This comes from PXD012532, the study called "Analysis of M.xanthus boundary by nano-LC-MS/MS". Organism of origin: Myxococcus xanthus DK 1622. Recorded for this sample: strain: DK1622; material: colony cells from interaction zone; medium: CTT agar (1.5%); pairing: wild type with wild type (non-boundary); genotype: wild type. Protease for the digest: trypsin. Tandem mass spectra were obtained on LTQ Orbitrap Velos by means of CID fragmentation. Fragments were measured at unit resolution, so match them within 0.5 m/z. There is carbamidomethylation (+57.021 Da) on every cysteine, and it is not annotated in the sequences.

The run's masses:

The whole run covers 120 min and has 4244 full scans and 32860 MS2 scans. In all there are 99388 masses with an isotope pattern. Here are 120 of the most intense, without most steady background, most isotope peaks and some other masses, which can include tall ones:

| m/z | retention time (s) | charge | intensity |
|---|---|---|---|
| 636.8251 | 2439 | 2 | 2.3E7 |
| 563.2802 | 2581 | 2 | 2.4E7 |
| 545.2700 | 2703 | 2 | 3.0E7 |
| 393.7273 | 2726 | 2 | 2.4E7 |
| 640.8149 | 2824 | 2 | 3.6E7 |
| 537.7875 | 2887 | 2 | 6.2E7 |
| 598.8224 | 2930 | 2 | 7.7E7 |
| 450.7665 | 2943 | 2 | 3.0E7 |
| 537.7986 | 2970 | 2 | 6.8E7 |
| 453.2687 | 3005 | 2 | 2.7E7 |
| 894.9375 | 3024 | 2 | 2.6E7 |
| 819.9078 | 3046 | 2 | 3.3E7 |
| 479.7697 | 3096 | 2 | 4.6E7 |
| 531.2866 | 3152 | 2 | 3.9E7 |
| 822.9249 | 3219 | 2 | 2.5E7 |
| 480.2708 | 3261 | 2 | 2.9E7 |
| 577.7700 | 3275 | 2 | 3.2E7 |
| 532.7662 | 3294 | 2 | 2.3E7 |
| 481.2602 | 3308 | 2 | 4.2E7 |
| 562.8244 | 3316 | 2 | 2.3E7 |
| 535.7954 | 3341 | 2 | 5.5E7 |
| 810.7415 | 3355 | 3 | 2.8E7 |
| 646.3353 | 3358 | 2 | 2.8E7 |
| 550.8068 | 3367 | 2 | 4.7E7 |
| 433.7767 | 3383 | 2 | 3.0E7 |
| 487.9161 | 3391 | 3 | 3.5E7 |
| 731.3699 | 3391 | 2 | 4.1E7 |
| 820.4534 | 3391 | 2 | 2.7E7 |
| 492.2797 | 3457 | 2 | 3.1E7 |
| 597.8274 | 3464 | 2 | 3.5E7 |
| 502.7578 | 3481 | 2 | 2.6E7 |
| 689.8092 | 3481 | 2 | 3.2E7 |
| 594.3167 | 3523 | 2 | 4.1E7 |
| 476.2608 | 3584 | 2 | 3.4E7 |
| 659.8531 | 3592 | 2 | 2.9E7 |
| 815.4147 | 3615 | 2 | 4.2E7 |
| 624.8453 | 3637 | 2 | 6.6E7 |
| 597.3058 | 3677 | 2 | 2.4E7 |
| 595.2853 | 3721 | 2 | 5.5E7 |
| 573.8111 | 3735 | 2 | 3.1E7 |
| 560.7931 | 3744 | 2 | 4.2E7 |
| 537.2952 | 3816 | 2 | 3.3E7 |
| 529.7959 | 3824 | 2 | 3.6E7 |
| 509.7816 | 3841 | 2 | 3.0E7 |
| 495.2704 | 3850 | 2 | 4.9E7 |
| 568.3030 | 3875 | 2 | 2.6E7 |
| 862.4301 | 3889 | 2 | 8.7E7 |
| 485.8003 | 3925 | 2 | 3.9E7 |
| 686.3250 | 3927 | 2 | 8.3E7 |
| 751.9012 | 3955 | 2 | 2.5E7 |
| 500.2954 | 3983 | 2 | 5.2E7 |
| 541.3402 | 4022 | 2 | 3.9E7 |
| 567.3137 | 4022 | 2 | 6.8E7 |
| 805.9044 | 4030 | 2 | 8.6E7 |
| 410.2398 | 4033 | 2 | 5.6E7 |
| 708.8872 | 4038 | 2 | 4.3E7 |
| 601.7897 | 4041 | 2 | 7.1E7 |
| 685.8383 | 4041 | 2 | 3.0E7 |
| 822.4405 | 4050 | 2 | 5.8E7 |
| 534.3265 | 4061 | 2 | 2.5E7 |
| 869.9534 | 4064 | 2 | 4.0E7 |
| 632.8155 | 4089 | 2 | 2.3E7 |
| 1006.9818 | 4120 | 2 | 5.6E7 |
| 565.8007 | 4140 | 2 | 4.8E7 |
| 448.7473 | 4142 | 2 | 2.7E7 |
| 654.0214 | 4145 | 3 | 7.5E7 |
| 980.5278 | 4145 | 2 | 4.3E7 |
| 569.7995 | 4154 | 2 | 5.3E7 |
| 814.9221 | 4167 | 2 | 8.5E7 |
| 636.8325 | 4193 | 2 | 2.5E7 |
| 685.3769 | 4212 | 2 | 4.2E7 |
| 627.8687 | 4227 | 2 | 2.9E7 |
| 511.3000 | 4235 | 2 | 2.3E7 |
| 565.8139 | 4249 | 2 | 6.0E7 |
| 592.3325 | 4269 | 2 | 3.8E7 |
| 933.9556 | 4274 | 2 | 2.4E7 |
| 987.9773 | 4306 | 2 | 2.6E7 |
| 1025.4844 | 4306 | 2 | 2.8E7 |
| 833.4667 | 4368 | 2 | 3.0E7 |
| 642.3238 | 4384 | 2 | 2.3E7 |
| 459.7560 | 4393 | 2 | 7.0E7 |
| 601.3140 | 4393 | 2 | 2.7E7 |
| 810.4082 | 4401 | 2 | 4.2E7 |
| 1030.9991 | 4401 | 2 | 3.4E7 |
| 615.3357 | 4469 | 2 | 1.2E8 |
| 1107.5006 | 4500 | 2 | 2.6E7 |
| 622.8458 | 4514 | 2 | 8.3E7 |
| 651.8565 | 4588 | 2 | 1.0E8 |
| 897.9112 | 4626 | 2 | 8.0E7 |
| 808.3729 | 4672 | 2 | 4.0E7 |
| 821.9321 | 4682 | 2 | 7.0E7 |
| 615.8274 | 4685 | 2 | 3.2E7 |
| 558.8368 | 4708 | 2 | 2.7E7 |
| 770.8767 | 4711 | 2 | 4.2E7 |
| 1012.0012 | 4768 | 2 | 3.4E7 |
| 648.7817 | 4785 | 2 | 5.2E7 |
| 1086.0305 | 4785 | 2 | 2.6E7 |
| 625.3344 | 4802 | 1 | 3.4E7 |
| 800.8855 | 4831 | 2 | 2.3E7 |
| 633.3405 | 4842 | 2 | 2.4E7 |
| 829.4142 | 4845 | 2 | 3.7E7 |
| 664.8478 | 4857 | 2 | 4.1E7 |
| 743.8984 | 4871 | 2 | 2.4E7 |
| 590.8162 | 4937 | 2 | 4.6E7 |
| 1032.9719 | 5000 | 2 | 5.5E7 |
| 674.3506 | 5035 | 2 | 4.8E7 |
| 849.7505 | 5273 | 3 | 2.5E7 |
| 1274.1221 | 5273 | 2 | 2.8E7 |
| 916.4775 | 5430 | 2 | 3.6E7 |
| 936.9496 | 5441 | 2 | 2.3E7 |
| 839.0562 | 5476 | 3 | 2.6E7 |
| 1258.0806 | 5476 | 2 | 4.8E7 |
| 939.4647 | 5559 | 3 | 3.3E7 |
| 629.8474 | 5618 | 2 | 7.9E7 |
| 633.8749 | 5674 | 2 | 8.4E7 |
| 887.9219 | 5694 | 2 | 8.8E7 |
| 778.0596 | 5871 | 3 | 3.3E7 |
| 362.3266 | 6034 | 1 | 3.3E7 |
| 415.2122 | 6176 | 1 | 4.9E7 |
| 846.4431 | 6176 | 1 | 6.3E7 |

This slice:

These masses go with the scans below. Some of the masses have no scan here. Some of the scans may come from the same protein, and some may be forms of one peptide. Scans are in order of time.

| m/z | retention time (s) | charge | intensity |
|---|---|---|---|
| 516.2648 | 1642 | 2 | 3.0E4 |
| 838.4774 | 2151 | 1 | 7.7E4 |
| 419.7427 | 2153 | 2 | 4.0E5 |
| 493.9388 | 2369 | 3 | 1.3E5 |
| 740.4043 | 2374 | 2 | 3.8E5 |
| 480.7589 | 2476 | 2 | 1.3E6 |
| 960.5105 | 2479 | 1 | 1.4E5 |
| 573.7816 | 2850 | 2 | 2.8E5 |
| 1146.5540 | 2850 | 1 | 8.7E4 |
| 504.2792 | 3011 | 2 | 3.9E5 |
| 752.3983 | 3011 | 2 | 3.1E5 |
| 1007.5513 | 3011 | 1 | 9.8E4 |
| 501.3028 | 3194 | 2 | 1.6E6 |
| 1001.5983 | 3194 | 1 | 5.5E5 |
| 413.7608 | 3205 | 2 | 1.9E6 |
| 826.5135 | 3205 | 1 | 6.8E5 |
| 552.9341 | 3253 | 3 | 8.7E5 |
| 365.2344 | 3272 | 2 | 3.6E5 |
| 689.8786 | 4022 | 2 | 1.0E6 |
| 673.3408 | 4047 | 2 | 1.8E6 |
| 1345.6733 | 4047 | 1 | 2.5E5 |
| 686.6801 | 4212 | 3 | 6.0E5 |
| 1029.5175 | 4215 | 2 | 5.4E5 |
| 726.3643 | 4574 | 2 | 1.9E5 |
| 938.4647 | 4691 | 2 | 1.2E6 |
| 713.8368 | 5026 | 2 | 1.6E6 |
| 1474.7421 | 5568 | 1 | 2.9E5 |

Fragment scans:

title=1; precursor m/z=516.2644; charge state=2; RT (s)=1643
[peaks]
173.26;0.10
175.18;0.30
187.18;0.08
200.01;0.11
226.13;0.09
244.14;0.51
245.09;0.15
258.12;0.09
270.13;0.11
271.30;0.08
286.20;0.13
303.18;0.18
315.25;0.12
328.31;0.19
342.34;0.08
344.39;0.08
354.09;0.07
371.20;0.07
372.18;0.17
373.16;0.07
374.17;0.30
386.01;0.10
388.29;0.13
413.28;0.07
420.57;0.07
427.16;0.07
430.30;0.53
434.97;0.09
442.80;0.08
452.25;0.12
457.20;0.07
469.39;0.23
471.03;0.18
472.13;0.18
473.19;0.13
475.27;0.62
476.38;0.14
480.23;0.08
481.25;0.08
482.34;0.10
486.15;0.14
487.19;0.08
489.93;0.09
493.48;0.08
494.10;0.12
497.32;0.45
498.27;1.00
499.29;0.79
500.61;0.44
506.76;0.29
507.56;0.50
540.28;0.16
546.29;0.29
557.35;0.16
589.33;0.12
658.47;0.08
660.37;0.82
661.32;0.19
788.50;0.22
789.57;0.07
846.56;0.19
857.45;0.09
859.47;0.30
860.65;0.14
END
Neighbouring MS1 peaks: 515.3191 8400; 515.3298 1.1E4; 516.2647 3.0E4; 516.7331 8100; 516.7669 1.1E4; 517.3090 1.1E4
Possible identities:
1. TAAQNATAQR | confident
Protein: Acetyltransferase, GNAT family (MXAN_2367, Q1D9T6)
Peaks accounted for: 175.18 is y1, 226.13 is b3-H2O, 244.14 is b3, 286.20 is y2-NH3, 303.18 is y2, 354.09 is b4-H2O, 372.18 is b4, 374.17 is y3, 430.30 is y8^2, 475.27 is y4, 476.38 is y4+i, 486.15 is b5, 507.56 is prec-H2O^2, 540.28 is b6-NH3, 546.29 is y5, 557.35 is b6, 658.47 is b7, 660.37 is y6, 661.32 is y6+i, 788.50 is y7, 789.57 is y7+i, 857.45 is b9, 859.47 is y8, 860.65 is y8+i

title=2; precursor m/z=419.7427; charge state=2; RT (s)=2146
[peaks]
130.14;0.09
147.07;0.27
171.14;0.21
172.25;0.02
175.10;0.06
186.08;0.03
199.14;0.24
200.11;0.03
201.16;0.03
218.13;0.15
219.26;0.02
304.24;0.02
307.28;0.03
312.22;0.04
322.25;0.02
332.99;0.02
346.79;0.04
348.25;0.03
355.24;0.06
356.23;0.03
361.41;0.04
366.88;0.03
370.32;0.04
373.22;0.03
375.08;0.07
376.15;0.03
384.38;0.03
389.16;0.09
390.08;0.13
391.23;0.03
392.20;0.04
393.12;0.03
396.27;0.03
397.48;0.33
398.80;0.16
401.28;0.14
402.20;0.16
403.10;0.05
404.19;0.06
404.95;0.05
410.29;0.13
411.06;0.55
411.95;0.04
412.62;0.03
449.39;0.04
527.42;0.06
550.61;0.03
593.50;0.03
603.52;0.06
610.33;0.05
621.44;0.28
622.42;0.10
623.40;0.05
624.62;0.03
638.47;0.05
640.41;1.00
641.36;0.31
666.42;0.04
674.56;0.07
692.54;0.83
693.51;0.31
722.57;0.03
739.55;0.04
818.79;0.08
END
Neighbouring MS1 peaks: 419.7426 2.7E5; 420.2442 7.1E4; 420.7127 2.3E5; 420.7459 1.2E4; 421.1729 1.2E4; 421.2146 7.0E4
Possible identities:
1. VVLHTAAQ | confident
Protein: Acetyltransferase, GNAT family (MXAN_2367, Q1D9T6)
Peaks accounted for: 130.14 is y1-NH3, 147.07 is y1, 171.14 is a2, 199.14 is b2, 201.16 is y2-NH3, 218.13 is y2, 312.22 is b3, 373.22 is y4-NH3, 390.08 is y4, 391.23 is y4+i, 411.06 is prec-H2O^2, 449.39 is b4, 621.44 is b6, 622.42 is b6+i, 640.41 is y6, 641.36 is y6+i, 692.54 is b7, 693.51 is b7+i

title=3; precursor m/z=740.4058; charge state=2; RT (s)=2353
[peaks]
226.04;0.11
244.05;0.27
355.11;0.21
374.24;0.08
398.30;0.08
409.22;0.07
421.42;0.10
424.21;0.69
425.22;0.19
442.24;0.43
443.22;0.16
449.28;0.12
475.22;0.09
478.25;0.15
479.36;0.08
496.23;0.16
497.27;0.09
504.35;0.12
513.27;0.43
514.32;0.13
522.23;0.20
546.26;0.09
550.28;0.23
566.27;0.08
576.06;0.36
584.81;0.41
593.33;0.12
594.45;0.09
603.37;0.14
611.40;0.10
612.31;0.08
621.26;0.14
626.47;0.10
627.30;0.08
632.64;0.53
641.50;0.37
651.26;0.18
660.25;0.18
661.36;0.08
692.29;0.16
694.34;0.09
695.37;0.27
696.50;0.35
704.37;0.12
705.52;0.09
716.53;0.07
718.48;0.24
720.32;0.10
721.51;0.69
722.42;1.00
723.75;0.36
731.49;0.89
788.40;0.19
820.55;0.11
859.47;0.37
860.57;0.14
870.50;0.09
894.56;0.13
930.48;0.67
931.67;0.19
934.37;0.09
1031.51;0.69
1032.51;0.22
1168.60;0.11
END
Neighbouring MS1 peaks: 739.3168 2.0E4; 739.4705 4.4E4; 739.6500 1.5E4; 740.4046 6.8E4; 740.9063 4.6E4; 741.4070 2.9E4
Relative to scan 1, this peptide measures about 448.28 Da heavier. The peaks in common include that scan's y3, y4, y5, y6, y7 and y8. Shifted by that mass: that scan's b3 to 692.29 (b7 here), b4 to 820.55 (b8 here), b5 to 934.37 (b9 here).
Possible identities:
1. VVLHTAAQNATAQR | confident
Protein: Acetyltransferase, GNAT family (MXAN_2367, Q1D9T6)
Peaks accounted for: 374.24 is y3, 449.28 is b4, 475.22 is y4, 546.26 is y5, 550.28 is b5, 584.81 is y11^2, 593.33 is a6, 603.37 is b6-H2O, 621.26 is b6, 641.50 is y12^2, 660.25 is y6, 661.36 is y6+i, 692.29 is b7, 731.49 is prec-H2O^2, 788.40 is y7, 820.55 is b8, 859.47 is y8, 860.57 is y8+i, 930.48 is y9, 931.67 is y9+i, 934.37 is b9, 1031.51 is y10, 1032.51 is y10+i, 1168.60 is y11

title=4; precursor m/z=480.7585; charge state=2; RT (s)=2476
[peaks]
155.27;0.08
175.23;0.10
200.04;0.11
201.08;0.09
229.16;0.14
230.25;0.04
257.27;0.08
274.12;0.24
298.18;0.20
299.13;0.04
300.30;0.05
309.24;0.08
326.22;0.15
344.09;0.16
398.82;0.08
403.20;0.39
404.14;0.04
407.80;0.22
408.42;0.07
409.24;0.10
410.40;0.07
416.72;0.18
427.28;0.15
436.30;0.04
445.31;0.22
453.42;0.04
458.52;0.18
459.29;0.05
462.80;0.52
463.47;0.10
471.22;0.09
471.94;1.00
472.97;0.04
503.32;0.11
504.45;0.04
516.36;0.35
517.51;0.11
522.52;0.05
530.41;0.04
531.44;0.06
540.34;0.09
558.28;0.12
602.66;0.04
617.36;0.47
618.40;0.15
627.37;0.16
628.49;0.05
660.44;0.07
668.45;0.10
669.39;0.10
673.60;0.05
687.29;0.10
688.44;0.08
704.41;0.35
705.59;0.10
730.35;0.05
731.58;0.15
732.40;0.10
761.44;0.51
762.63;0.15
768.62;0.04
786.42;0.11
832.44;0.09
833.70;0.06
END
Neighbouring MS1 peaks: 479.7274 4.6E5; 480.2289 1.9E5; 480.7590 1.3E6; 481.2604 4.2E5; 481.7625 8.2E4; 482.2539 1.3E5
Possible identities:
1. AGAGSTLEVR | confident
Protein: Outer membrane efflux protein (MXAN_4176, Q1D4S2)
Peaks accounted for: 175.23 is y1, 200.04 is b3, 229.16 is a4, 274.12 is y2, 309.24 is y5^2, 326.22 is b5-H2O, 344.09 is b5, 403.20 is y3, 404.14 is y3+i, 416.72 is y8^2, 427.28 is b6-H2O, 445.31 is y9^2 or b6, 471.94 is prec-H2O^2, 516.36 is y4, 517.51 is y4+i, 540.34 is b7-H2O, 558.28 is b7, 617.36 is y5, 618.40 is y5+i, 669.39 is b8-H2O, 687.29 is b8, 704.41 is y6, 705.59 is y6+i, 761.44 is y7, 762.63 is y7+i, 786.42 is b9, 832.44 is y8

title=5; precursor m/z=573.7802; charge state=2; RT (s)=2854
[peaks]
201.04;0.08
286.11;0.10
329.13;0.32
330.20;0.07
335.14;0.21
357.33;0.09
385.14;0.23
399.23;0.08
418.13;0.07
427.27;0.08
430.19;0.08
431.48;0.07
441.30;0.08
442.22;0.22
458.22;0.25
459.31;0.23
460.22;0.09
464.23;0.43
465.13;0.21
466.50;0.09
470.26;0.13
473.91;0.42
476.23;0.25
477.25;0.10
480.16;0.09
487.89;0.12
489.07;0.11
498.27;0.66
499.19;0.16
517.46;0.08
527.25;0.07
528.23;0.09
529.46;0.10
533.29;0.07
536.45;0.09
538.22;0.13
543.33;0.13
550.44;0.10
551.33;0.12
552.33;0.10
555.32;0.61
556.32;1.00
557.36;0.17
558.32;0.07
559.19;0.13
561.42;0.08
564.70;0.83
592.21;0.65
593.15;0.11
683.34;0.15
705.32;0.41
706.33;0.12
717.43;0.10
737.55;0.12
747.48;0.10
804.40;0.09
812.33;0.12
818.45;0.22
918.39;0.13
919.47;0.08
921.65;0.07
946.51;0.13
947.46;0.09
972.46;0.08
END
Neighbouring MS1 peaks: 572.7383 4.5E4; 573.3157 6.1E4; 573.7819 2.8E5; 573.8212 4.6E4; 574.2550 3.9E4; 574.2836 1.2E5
Possible identities:
1. AEQLLQECR | confident
Protein: D-lysine 5,6-aminomutase, alpha subunit (kamD, Q1D462)
Peaks accounted for: 201.04 is b2, 329.13 is b3, 335.14 is y2, 442.22 is b4, 464.23 is y3, 473.91 is y7^2, 527.25 is a5, 538.22 is y8^2 or b5-NH3, 555.32 is b5, 564.70 is prec-H2O^2, 592.21 is y4, 593.15 is y4+i, 683.34 is b6, 705.32 is y5, 706.33 is y5+i, 812.33 is b7, 818.45 is y6, 946.51 is y7, 947.46 is y7+i, 972.46 is b8

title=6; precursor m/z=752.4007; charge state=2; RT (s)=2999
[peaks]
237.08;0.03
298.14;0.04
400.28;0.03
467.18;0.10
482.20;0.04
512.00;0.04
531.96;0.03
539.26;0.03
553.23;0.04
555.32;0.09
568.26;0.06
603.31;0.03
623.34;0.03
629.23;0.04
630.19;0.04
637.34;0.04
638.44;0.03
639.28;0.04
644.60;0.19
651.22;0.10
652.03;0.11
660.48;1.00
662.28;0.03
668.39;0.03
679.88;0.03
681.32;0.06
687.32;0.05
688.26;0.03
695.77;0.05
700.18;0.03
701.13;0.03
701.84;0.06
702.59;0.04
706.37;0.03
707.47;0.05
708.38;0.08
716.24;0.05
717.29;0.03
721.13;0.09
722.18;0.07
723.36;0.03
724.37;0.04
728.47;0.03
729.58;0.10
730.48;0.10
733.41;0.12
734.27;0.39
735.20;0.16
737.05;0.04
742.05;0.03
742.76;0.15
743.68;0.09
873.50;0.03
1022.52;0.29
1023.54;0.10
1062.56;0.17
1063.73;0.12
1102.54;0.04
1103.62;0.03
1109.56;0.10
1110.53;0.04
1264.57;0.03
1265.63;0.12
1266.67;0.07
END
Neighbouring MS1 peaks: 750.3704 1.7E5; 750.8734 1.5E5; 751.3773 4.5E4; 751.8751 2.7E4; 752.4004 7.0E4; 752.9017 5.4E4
Possible identities:
1. LAPLSPEQEHNLR | confident
Protein: D-lysine 5,6-aminomutase, alpha subunit (kamD, Q1D462)
Peaks accounted for: 482.20 is b5, 512.00 is y8^2, 539.26 is y4, 555.32 is y9^2, 651.22 is y5-NH3 or y11-H2O^2, 660.48 is y11^2, 668.39 is y5, 708.38 is b7, 1022.52 is y8, 1023.54 is y8+i, 1102.54 is b10, 1103.62 is b10+i, 1109.56 is y9, 1110.53 is y9+i

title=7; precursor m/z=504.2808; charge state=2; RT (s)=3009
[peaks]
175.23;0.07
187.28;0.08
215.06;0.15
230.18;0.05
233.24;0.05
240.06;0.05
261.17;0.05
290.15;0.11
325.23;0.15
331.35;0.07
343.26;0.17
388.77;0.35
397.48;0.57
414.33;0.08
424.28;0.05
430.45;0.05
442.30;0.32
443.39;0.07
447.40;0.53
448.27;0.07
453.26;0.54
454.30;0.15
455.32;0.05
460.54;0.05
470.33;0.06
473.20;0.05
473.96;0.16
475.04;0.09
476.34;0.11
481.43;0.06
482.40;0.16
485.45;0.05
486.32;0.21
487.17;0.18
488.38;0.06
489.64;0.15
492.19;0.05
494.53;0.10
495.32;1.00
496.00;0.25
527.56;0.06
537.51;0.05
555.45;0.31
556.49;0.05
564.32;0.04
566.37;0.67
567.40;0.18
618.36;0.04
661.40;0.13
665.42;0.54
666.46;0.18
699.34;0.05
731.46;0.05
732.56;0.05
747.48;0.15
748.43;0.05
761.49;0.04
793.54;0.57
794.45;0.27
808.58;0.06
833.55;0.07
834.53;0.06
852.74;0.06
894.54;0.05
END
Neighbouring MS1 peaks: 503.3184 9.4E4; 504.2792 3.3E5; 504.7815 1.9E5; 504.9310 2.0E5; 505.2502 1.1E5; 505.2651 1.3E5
Possible identities:
1. LTQVIYDR | confident
Protein: Outer membrane efflux protein (MXAN_4176, Q1D4S2)
Peaks accounted for: 175.23 is y1, 187.28 is a2, 215.06 is b2, 290.15 is y2, 325.23 is b3-H2O, 343.26 is b3, 397.48 is y6^2, 414.33 is a4, 424.28 is b4-H2O, 442.30 is b4, 443.39 is b4+i, 453.26 is y3, 454.30 is y3+i, 495.32 is prec-H2O^2, 555.45 is b5, 556.49 is b5+i, 566.37 is y4, 567.40 is y4+i, 665.42 is y5, 666.46 is y5+i, 793.54 is y6, 794.45 is y6+i, 833.55 is b7, 894.54 is y7

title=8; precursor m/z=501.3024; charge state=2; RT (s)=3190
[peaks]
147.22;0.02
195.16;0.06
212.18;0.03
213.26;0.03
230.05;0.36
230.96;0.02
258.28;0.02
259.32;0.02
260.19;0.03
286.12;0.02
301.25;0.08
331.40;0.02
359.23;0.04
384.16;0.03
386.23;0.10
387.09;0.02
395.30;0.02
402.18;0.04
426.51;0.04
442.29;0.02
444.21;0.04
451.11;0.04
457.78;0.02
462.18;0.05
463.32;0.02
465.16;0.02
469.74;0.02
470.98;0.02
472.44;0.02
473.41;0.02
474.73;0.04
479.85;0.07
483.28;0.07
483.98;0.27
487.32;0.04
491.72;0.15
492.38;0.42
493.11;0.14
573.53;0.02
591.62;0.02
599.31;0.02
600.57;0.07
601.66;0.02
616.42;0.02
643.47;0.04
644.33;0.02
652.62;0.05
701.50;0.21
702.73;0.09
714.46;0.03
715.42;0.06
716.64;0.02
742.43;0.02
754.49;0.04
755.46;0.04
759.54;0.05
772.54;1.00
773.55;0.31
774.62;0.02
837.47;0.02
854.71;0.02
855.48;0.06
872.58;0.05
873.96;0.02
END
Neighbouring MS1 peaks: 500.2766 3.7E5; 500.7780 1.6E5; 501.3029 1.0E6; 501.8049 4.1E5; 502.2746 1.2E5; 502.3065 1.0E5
Possible identities:
1. TQATLQVLK | confident
Protein: Outer membrane efflux protein (MXAN_4176, Q1D4S2)
Peaks accounted for: 212.18 is b2-H2O, 230.05 is b2, 260.19 is y2, 301.25 is b3, 359.23 is y3, 384.16 is b4-H2O, 402.18 is b4, 492.38 is prec-H2O^2, 493.11 is prec-NH3^2, 643.47 is b6, 644.33 is b6+i, 701.50 is y6, 714.46 is a7, 742.43 is b7, 754.49 is y7-H2O, 755.46 is y7-NH3, 772.54 is y7, 773.55 is y7+i, 837.47 is b8-H2O, 855.48 is b8

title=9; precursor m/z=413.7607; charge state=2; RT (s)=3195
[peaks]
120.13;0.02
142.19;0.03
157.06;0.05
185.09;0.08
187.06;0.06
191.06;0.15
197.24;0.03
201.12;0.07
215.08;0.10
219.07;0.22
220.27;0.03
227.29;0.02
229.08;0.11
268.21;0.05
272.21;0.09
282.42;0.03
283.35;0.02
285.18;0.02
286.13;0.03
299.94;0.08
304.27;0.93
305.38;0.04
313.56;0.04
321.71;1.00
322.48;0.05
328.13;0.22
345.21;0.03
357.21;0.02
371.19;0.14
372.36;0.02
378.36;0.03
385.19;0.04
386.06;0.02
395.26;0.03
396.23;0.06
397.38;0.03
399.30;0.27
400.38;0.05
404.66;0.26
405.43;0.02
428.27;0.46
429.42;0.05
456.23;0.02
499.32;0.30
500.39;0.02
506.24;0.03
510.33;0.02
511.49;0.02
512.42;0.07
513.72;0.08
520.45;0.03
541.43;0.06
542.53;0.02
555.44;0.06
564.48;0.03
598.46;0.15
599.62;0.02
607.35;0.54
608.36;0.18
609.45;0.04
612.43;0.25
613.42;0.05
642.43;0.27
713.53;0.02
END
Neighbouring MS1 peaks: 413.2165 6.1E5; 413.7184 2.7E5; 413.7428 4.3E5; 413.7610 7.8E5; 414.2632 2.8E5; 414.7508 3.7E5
Possible identities:
1. LTALGVPR | confident
Protein: Acetyltransferase, GNAT family (MXAN_2367, Q1D9T6)
Peaks accounted for: 197.24 is b2-H2O, 215.08 is b2, 268.21 is b3-H2O, 272.21 is y2, 286.13 is b3, 371.19 is y3, 372.36 is y3+i, 399.30 is b4, 400.38 is b4+i, 404.66 is prec-H2O^2, 428.27 is y4, 429.42 is y4+i, 456.23 is b5, 541.43 is y5, 542.53 is y5+i, 555.44 is b6, 612.43 is y6, 613.42 is y6+i

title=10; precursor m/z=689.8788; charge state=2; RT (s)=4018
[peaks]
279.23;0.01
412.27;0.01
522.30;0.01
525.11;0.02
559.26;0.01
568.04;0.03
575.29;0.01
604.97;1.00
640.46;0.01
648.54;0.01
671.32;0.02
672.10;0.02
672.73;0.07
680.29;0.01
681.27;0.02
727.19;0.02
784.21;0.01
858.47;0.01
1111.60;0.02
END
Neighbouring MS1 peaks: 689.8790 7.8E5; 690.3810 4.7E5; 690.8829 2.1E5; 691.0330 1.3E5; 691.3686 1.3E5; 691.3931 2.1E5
Possible identities: unknown

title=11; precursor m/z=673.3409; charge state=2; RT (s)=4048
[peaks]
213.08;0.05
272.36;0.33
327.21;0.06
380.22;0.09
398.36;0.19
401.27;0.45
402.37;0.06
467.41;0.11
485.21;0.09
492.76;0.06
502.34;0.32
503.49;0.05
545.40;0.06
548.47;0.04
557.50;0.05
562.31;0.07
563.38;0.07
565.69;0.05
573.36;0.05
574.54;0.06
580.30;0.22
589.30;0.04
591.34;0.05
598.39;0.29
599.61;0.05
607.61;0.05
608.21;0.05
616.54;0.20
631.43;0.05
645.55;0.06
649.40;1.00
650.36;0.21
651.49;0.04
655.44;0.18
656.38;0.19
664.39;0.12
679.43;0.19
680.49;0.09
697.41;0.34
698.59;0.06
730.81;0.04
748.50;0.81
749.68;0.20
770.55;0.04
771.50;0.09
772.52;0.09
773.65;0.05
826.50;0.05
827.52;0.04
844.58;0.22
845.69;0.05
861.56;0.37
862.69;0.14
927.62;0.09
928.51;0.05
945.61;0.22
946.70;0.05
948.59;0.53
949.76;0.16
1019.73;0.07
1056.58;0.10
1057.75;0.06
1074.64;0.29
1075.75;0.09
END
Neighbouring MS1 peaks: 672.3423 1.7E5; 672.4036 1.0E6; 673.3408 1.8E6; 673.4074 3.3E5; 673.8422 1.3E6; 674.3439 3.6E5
Possible identities:
1. GGPDASLVFTEPR | confident
Protein: Outer membrane efflux protein (MXAN_4176, Q1D4S2)
Peaks accounted for: 272.36 is y2, 327.21 is b4, 380.22 is b5-H2O, 398.36 is b5, 401.27 is y3, 402.37 is y3+i, 485.21 is b6, 502.34 is y4, 503.49 is y4+i, 580.30 is b7-H2O, 598.39 is b7, 616.54 is y11^2, 631.43 is y5-H2O, 649.40 is y5, 650.36 is y5+i, 664.39 is prec-H2O^2, 679.43 is b8-H2O, 680.49 is b8-H2O+i, 697.41 is b8, 698.59 is b8+i, 748.50 is y6, 749.68 is y6+i, 826.50 is b9-H2O, 844.58 is b9 or y7-NH3, 861.56 is y7, 862.69 is y7+i, 927.62 is b10-H2O, 928.51 is b10-H2O+i, 945.61 is b10, 946.70 is b10+i, 948.59 is y8, 949.76 is y8+i, 1019.73 is y9, 1056.58 is b11-H2O, 1057.75 is b11-H2O+i, 1074.64 is b11, 1075.75 is b11+i

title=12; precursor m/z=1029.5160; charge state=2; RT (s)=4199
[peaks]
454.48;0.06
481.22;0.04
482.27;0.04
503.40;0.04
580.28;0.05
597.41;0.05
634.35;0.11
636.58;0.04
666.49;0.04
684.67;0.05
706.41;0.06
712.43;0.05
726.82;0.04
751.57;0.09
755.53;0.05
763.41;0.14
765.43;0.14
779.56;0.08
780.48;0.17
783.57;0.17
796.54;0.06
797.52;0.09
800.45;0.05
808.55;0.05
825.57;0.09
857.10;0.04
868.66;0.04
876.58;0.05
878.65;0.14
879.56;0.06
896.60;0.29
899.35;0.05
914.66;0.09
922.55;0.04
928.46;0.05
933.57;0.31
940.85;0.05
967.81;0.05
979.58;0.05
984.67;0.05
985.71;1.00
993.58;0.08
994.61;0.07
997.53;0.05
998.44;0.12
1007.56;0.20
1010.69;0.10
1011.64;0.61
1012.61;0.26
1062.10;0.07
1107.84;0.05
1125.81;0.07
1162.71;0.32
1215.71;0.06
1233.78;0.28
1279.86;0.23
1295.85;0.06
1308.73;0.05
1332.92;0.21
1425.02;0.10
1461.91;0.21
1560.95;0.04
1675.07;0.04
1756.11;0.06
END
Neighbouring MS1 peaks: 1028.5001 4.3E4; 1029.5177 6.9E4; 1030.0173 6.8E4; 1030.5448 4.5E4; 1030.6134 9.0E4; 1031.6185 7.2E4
Possible identities:
1. LAAQNVEVATQGLEMQEAR | confident
Protein: Outer membrane efflux protein (MXAN_4176, Q1D4S2)
Peaks accounted for: 481.22 is b5-NH3, 503.40 is y4, 580.28 is b6-NH3, 597.41 is b6, 634.35 is y5, 763.41 is y6, 797.52 is a8, 808.55 is b8-NH3, 825.57 is b8, 868.66 is a9, 876.58 is y7, 878.65 is b9-H2O, 896.60 is b9, 933.57 is y8, 979.58 is b10-H2O, 997.53 is b10, 1107.84 is b11-H2O, 1125.81 is b11, 1162.71 is y10, 1215.71 is y11-H2O, 1233.78 is y11, 1295.85 is b13, 1332.92 is y12, 1425.02 is b14, 1461.91 is y13, 1560.95 is y14, 1675.07 is y15

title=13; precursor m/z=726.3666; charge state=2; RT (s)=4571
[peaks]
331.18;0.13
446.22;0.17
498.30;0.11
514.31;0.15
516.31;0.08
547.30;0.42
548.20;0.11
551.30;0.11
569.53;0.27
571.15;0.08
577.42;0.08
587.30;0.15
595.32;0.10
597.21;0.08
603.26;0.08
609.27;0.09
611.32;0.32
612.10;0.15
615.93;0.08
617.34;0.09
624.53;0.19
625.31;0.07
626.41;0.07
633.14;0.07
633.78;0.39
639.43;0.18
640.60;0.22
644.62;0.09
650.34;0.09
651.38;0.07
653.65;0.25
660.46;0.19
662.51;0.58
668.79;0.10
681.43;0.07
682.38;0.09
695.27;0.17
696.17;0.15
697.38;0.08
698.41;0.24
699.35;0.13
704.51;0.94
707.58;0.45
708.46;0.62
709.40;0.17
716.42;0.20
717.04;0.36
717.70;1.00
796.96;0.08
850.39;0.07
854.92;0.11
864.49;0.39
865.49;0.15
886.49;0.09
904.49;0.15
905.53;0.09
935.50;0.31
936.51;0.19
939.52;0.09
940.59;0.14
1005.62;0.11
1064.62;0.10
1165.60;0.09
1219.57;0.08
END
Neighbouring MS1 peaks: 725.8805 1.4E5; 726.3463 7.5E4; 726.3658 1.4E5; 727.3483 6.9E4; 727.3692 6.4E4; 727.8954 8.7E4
Possible identities:
1. WVCAYGLRDVGR | tentative
Protein: Beta lactamase family protein (MXAN_7171, Q1CWD9), if the peptide is right
Peaks accounted for: 331.18 is y3, 446.22 is b3 or y4, 633.78 is y11^2, 698.41 is y6-NH3, 699.35 is y6-NH3+i, 717.70 is prec-H2O^2, 850.39 is b7, 935.50 is y8, 936.51 is y8+i

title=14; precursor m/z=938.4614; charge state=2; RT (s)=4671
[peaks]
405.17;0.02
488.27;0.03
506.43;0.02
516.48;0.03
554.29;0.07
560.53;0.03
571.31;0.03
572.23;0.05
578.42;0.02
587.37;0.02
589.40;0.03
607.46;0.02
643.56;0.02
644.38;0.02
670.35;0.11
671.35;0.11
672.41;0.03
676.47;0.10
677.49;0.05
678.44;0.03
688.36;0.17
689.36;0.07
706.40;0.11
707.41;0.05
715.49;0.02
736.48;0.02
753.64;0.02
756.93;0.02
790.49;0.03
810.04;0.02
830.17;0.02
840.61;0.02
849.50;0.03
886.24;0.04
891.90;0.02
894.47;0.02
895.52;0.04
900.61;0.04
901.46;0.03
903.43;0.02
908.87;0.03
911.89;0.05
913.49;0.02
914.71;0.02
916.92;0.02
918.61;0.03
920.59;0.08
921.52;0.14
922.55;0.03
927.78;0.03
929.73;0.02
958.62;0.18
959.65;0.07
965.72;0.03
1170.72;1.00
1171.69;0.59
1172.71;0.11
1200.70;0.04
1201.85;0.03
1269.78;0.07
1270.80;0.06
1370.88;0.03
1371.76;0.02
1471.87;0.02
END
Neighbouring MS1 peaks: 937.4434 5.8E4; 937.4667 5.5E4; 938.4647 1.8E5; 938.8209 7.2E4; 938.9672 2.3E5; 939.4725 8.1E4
Possible identities:
1. QEFTTVPDPANPGSFIR | confident
Protein: Outer membrane efflux protein (MXAN_4176, Q1D4S2)
Peaks accounted for: 405.17 is b3, 488.27 is b4-H2O, 506.43 is b4, 589.40 is b5-H2O, 607.46 is b5, 676.47 is y6, 677.49 is y6+i, 688.36 is b6-H2O, 706.40 is b6, 707.41 is b6+i, 790.49 is y7, 810.04 is y15^2, 900.61 is b8-H2O, 918.61 is b8, 929.73 is prec-H2O^2, 958.62 is y9, 959.65 is y9+i, 1170.72 is y11, 1171.69 is y11+i, 1200.70 is b11, 1201.85 is b11+i, 1269.78 is y12, 1270.80 is y12+i, 1370.88 is y13, 1371.76 is y13+i, 1471.87 is y14

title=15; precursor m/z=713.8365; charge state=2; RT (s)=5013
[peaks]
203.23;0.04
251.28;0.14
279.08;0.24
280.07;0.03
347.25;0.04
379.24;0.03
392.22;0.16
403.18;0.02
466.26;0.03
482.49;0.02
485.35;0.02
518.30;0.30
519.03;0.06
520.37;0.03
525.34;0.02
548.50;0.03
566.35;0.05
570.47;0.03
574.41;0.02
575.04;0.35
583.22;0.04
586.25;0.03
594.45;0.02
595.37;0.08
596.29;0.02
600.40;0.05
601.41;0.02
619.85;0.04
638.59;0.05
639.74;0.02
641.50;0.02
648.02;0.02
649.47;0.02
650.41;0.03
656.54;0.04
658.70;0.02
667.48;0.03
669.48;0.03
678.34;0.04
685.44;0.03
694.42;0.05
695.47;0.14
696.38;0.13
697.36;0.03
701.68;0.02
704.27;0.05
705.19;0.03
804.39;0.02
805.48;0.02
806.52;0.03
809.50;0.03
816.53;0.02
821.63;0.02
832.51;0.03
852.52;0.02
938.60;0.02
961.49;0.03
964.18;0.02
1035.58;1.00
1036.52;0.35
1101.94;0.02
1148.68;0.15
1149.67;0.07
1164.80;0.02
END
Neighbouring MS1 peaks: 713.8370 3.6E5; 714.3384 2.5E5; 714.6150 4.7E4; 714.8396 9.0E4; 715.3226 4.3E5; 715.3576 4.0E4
Possible identities:
1. FMLPEDVESGFR | confident
Protein: Acetyltransferase, GNAT family (MXAN_2367, Q1D9T6)
Peaks accounted for: 251.28 is a2, 279.08 is b2, 379.24 is y3, 392.22 is b3, 466.26 is y4, 518.30 is y9^2, 575.04 is y10^2, 595.37 is y5, 596.29 is y5+i, 600.40 is b5-H2O, 601.41 is b5-H2O+i, 694.42 is y6, 809.50 is y7, 832.51 is b7, 961.49 is b8, 1035.58 is y9, 1036.52 is y9+i, 1148.68 is y10, 1149.67 is y10+i

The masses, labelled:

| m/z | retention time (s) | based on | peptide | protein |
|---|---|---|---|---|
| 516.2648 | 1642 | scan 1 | TAAQNATAQR | Acetyltransferase, GNAT family (Q1D9T6) |
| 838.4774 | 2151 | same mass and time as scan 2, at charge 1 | VVLHTAAQ | Acetyltransferase, GNAT family (Q1D9T6) |
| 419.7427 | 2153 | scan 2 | VVLHTAAQ | Acetyltransferase, GNAT family (Q1D9T6) |
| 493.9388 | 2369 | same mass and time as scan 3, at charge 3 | VVLHTAAQNATAQR | Acetyltransferase, GNAT family (Q1D9T6) |
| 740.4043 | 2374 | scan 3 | VVLHTAAQNATAQR | Acetyltransferase, GNAT family (Q1D9T6) |
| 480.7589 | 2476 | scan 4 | AGAGSTLEVR | Outer membrane efflux protein (Q1D4S2) |
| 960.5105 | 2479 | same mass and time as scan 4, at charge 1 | AGAGSTLEVR | Outer membrane efflux protein (Q1D4S2) |
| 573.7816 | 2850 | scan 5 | AEQLLQECR | kamD |
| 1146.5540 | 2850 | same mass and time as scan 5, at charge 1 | AEQLLQECR | kamD |
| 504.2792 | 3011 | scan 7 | LTQVIYDR | Outer membrane efflux protein (Q1D4S2) |
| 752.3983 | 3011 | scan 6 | LAPLSPEQEHNLR | kamD |
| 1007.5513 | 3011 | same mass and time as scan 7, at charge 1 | LTQVIYDR | Outer membrane efflux protein (Q1D4S2) |
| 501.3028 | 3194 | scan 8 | TQATLQVLK | Outer membrane efflux protein (Q1D4S2) |
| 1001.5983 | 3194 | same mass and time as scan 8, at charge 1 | TQATLQVLK | Outer membrane efflux protein (Q1D4S2) |
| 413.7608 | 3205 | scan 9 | LTALGVPR | Acetyltransferase, GNAT family (Q1D9T6) |
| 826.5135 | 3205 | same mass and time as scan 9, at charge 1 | LTALGVPR | Acetyltransferase, GNAT family (Q1D9T6) |
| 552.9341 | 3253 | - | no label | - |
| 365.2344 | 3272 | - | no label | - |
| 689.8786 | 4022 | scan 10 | no label | - |
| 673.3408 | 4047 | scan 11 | GGPDASLVFTEPR | Outer membrane efflux protein (Q1D4S2) |
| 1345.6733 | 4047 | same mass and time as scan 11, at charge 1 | GGPDASLVFTEPR | Outer membrane efflux protein (Q1D4S2) |
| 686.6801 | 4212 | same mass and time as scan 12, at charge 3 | LAAQNVEVATQGLEMQEAR | Outer membrane efflux protein (Q1D4S2) |
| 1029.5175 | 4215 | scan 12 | LAAQNVEVATQGLEMQEAR | Outer membrane efflux protein (Q1D4S2) |
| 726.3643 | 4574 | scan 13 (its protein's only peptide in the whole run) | WVCAYGLRDVGR (uncertain) | Beta lactamase family protein (Q1CWD9), if the peptide is right (rests on one peptide) |
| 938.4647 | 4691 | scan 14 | QEFTTVPDPANPGSFIR | Outer membrane efflux protein (Q1D4S2) |
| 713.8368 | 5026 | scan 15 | FMLPEDVESGFR | Acetyltransferase, GNAT family (Q1D9T6) |
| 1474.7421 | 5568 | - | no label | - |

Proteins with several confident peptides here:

- Scans 1, 2, 3, 9 and 15: 5 peptides of Acetyltransferase, GNAT family (MXAN_2367, Q1D9T6). These scans cover residues 35-46 and 118-139 of its 164 residues.
- Scans 4, 7, 8, 11, 12 and 14: 6 peptides of Outer membrane efflux protein (MXAN_4176, Q1D4S2). These scans cover residues 76-92, 111-118, 159-167, 300-312, 378-396 and 399-408 of its 448 residues.
- Scans 5 and 6: 2 peptides of D-lysine 5,6-aminomutase, alpha subunit (kamD, Q1D462). These scans cover residues 105-117 and 461-469 of its 516 residues.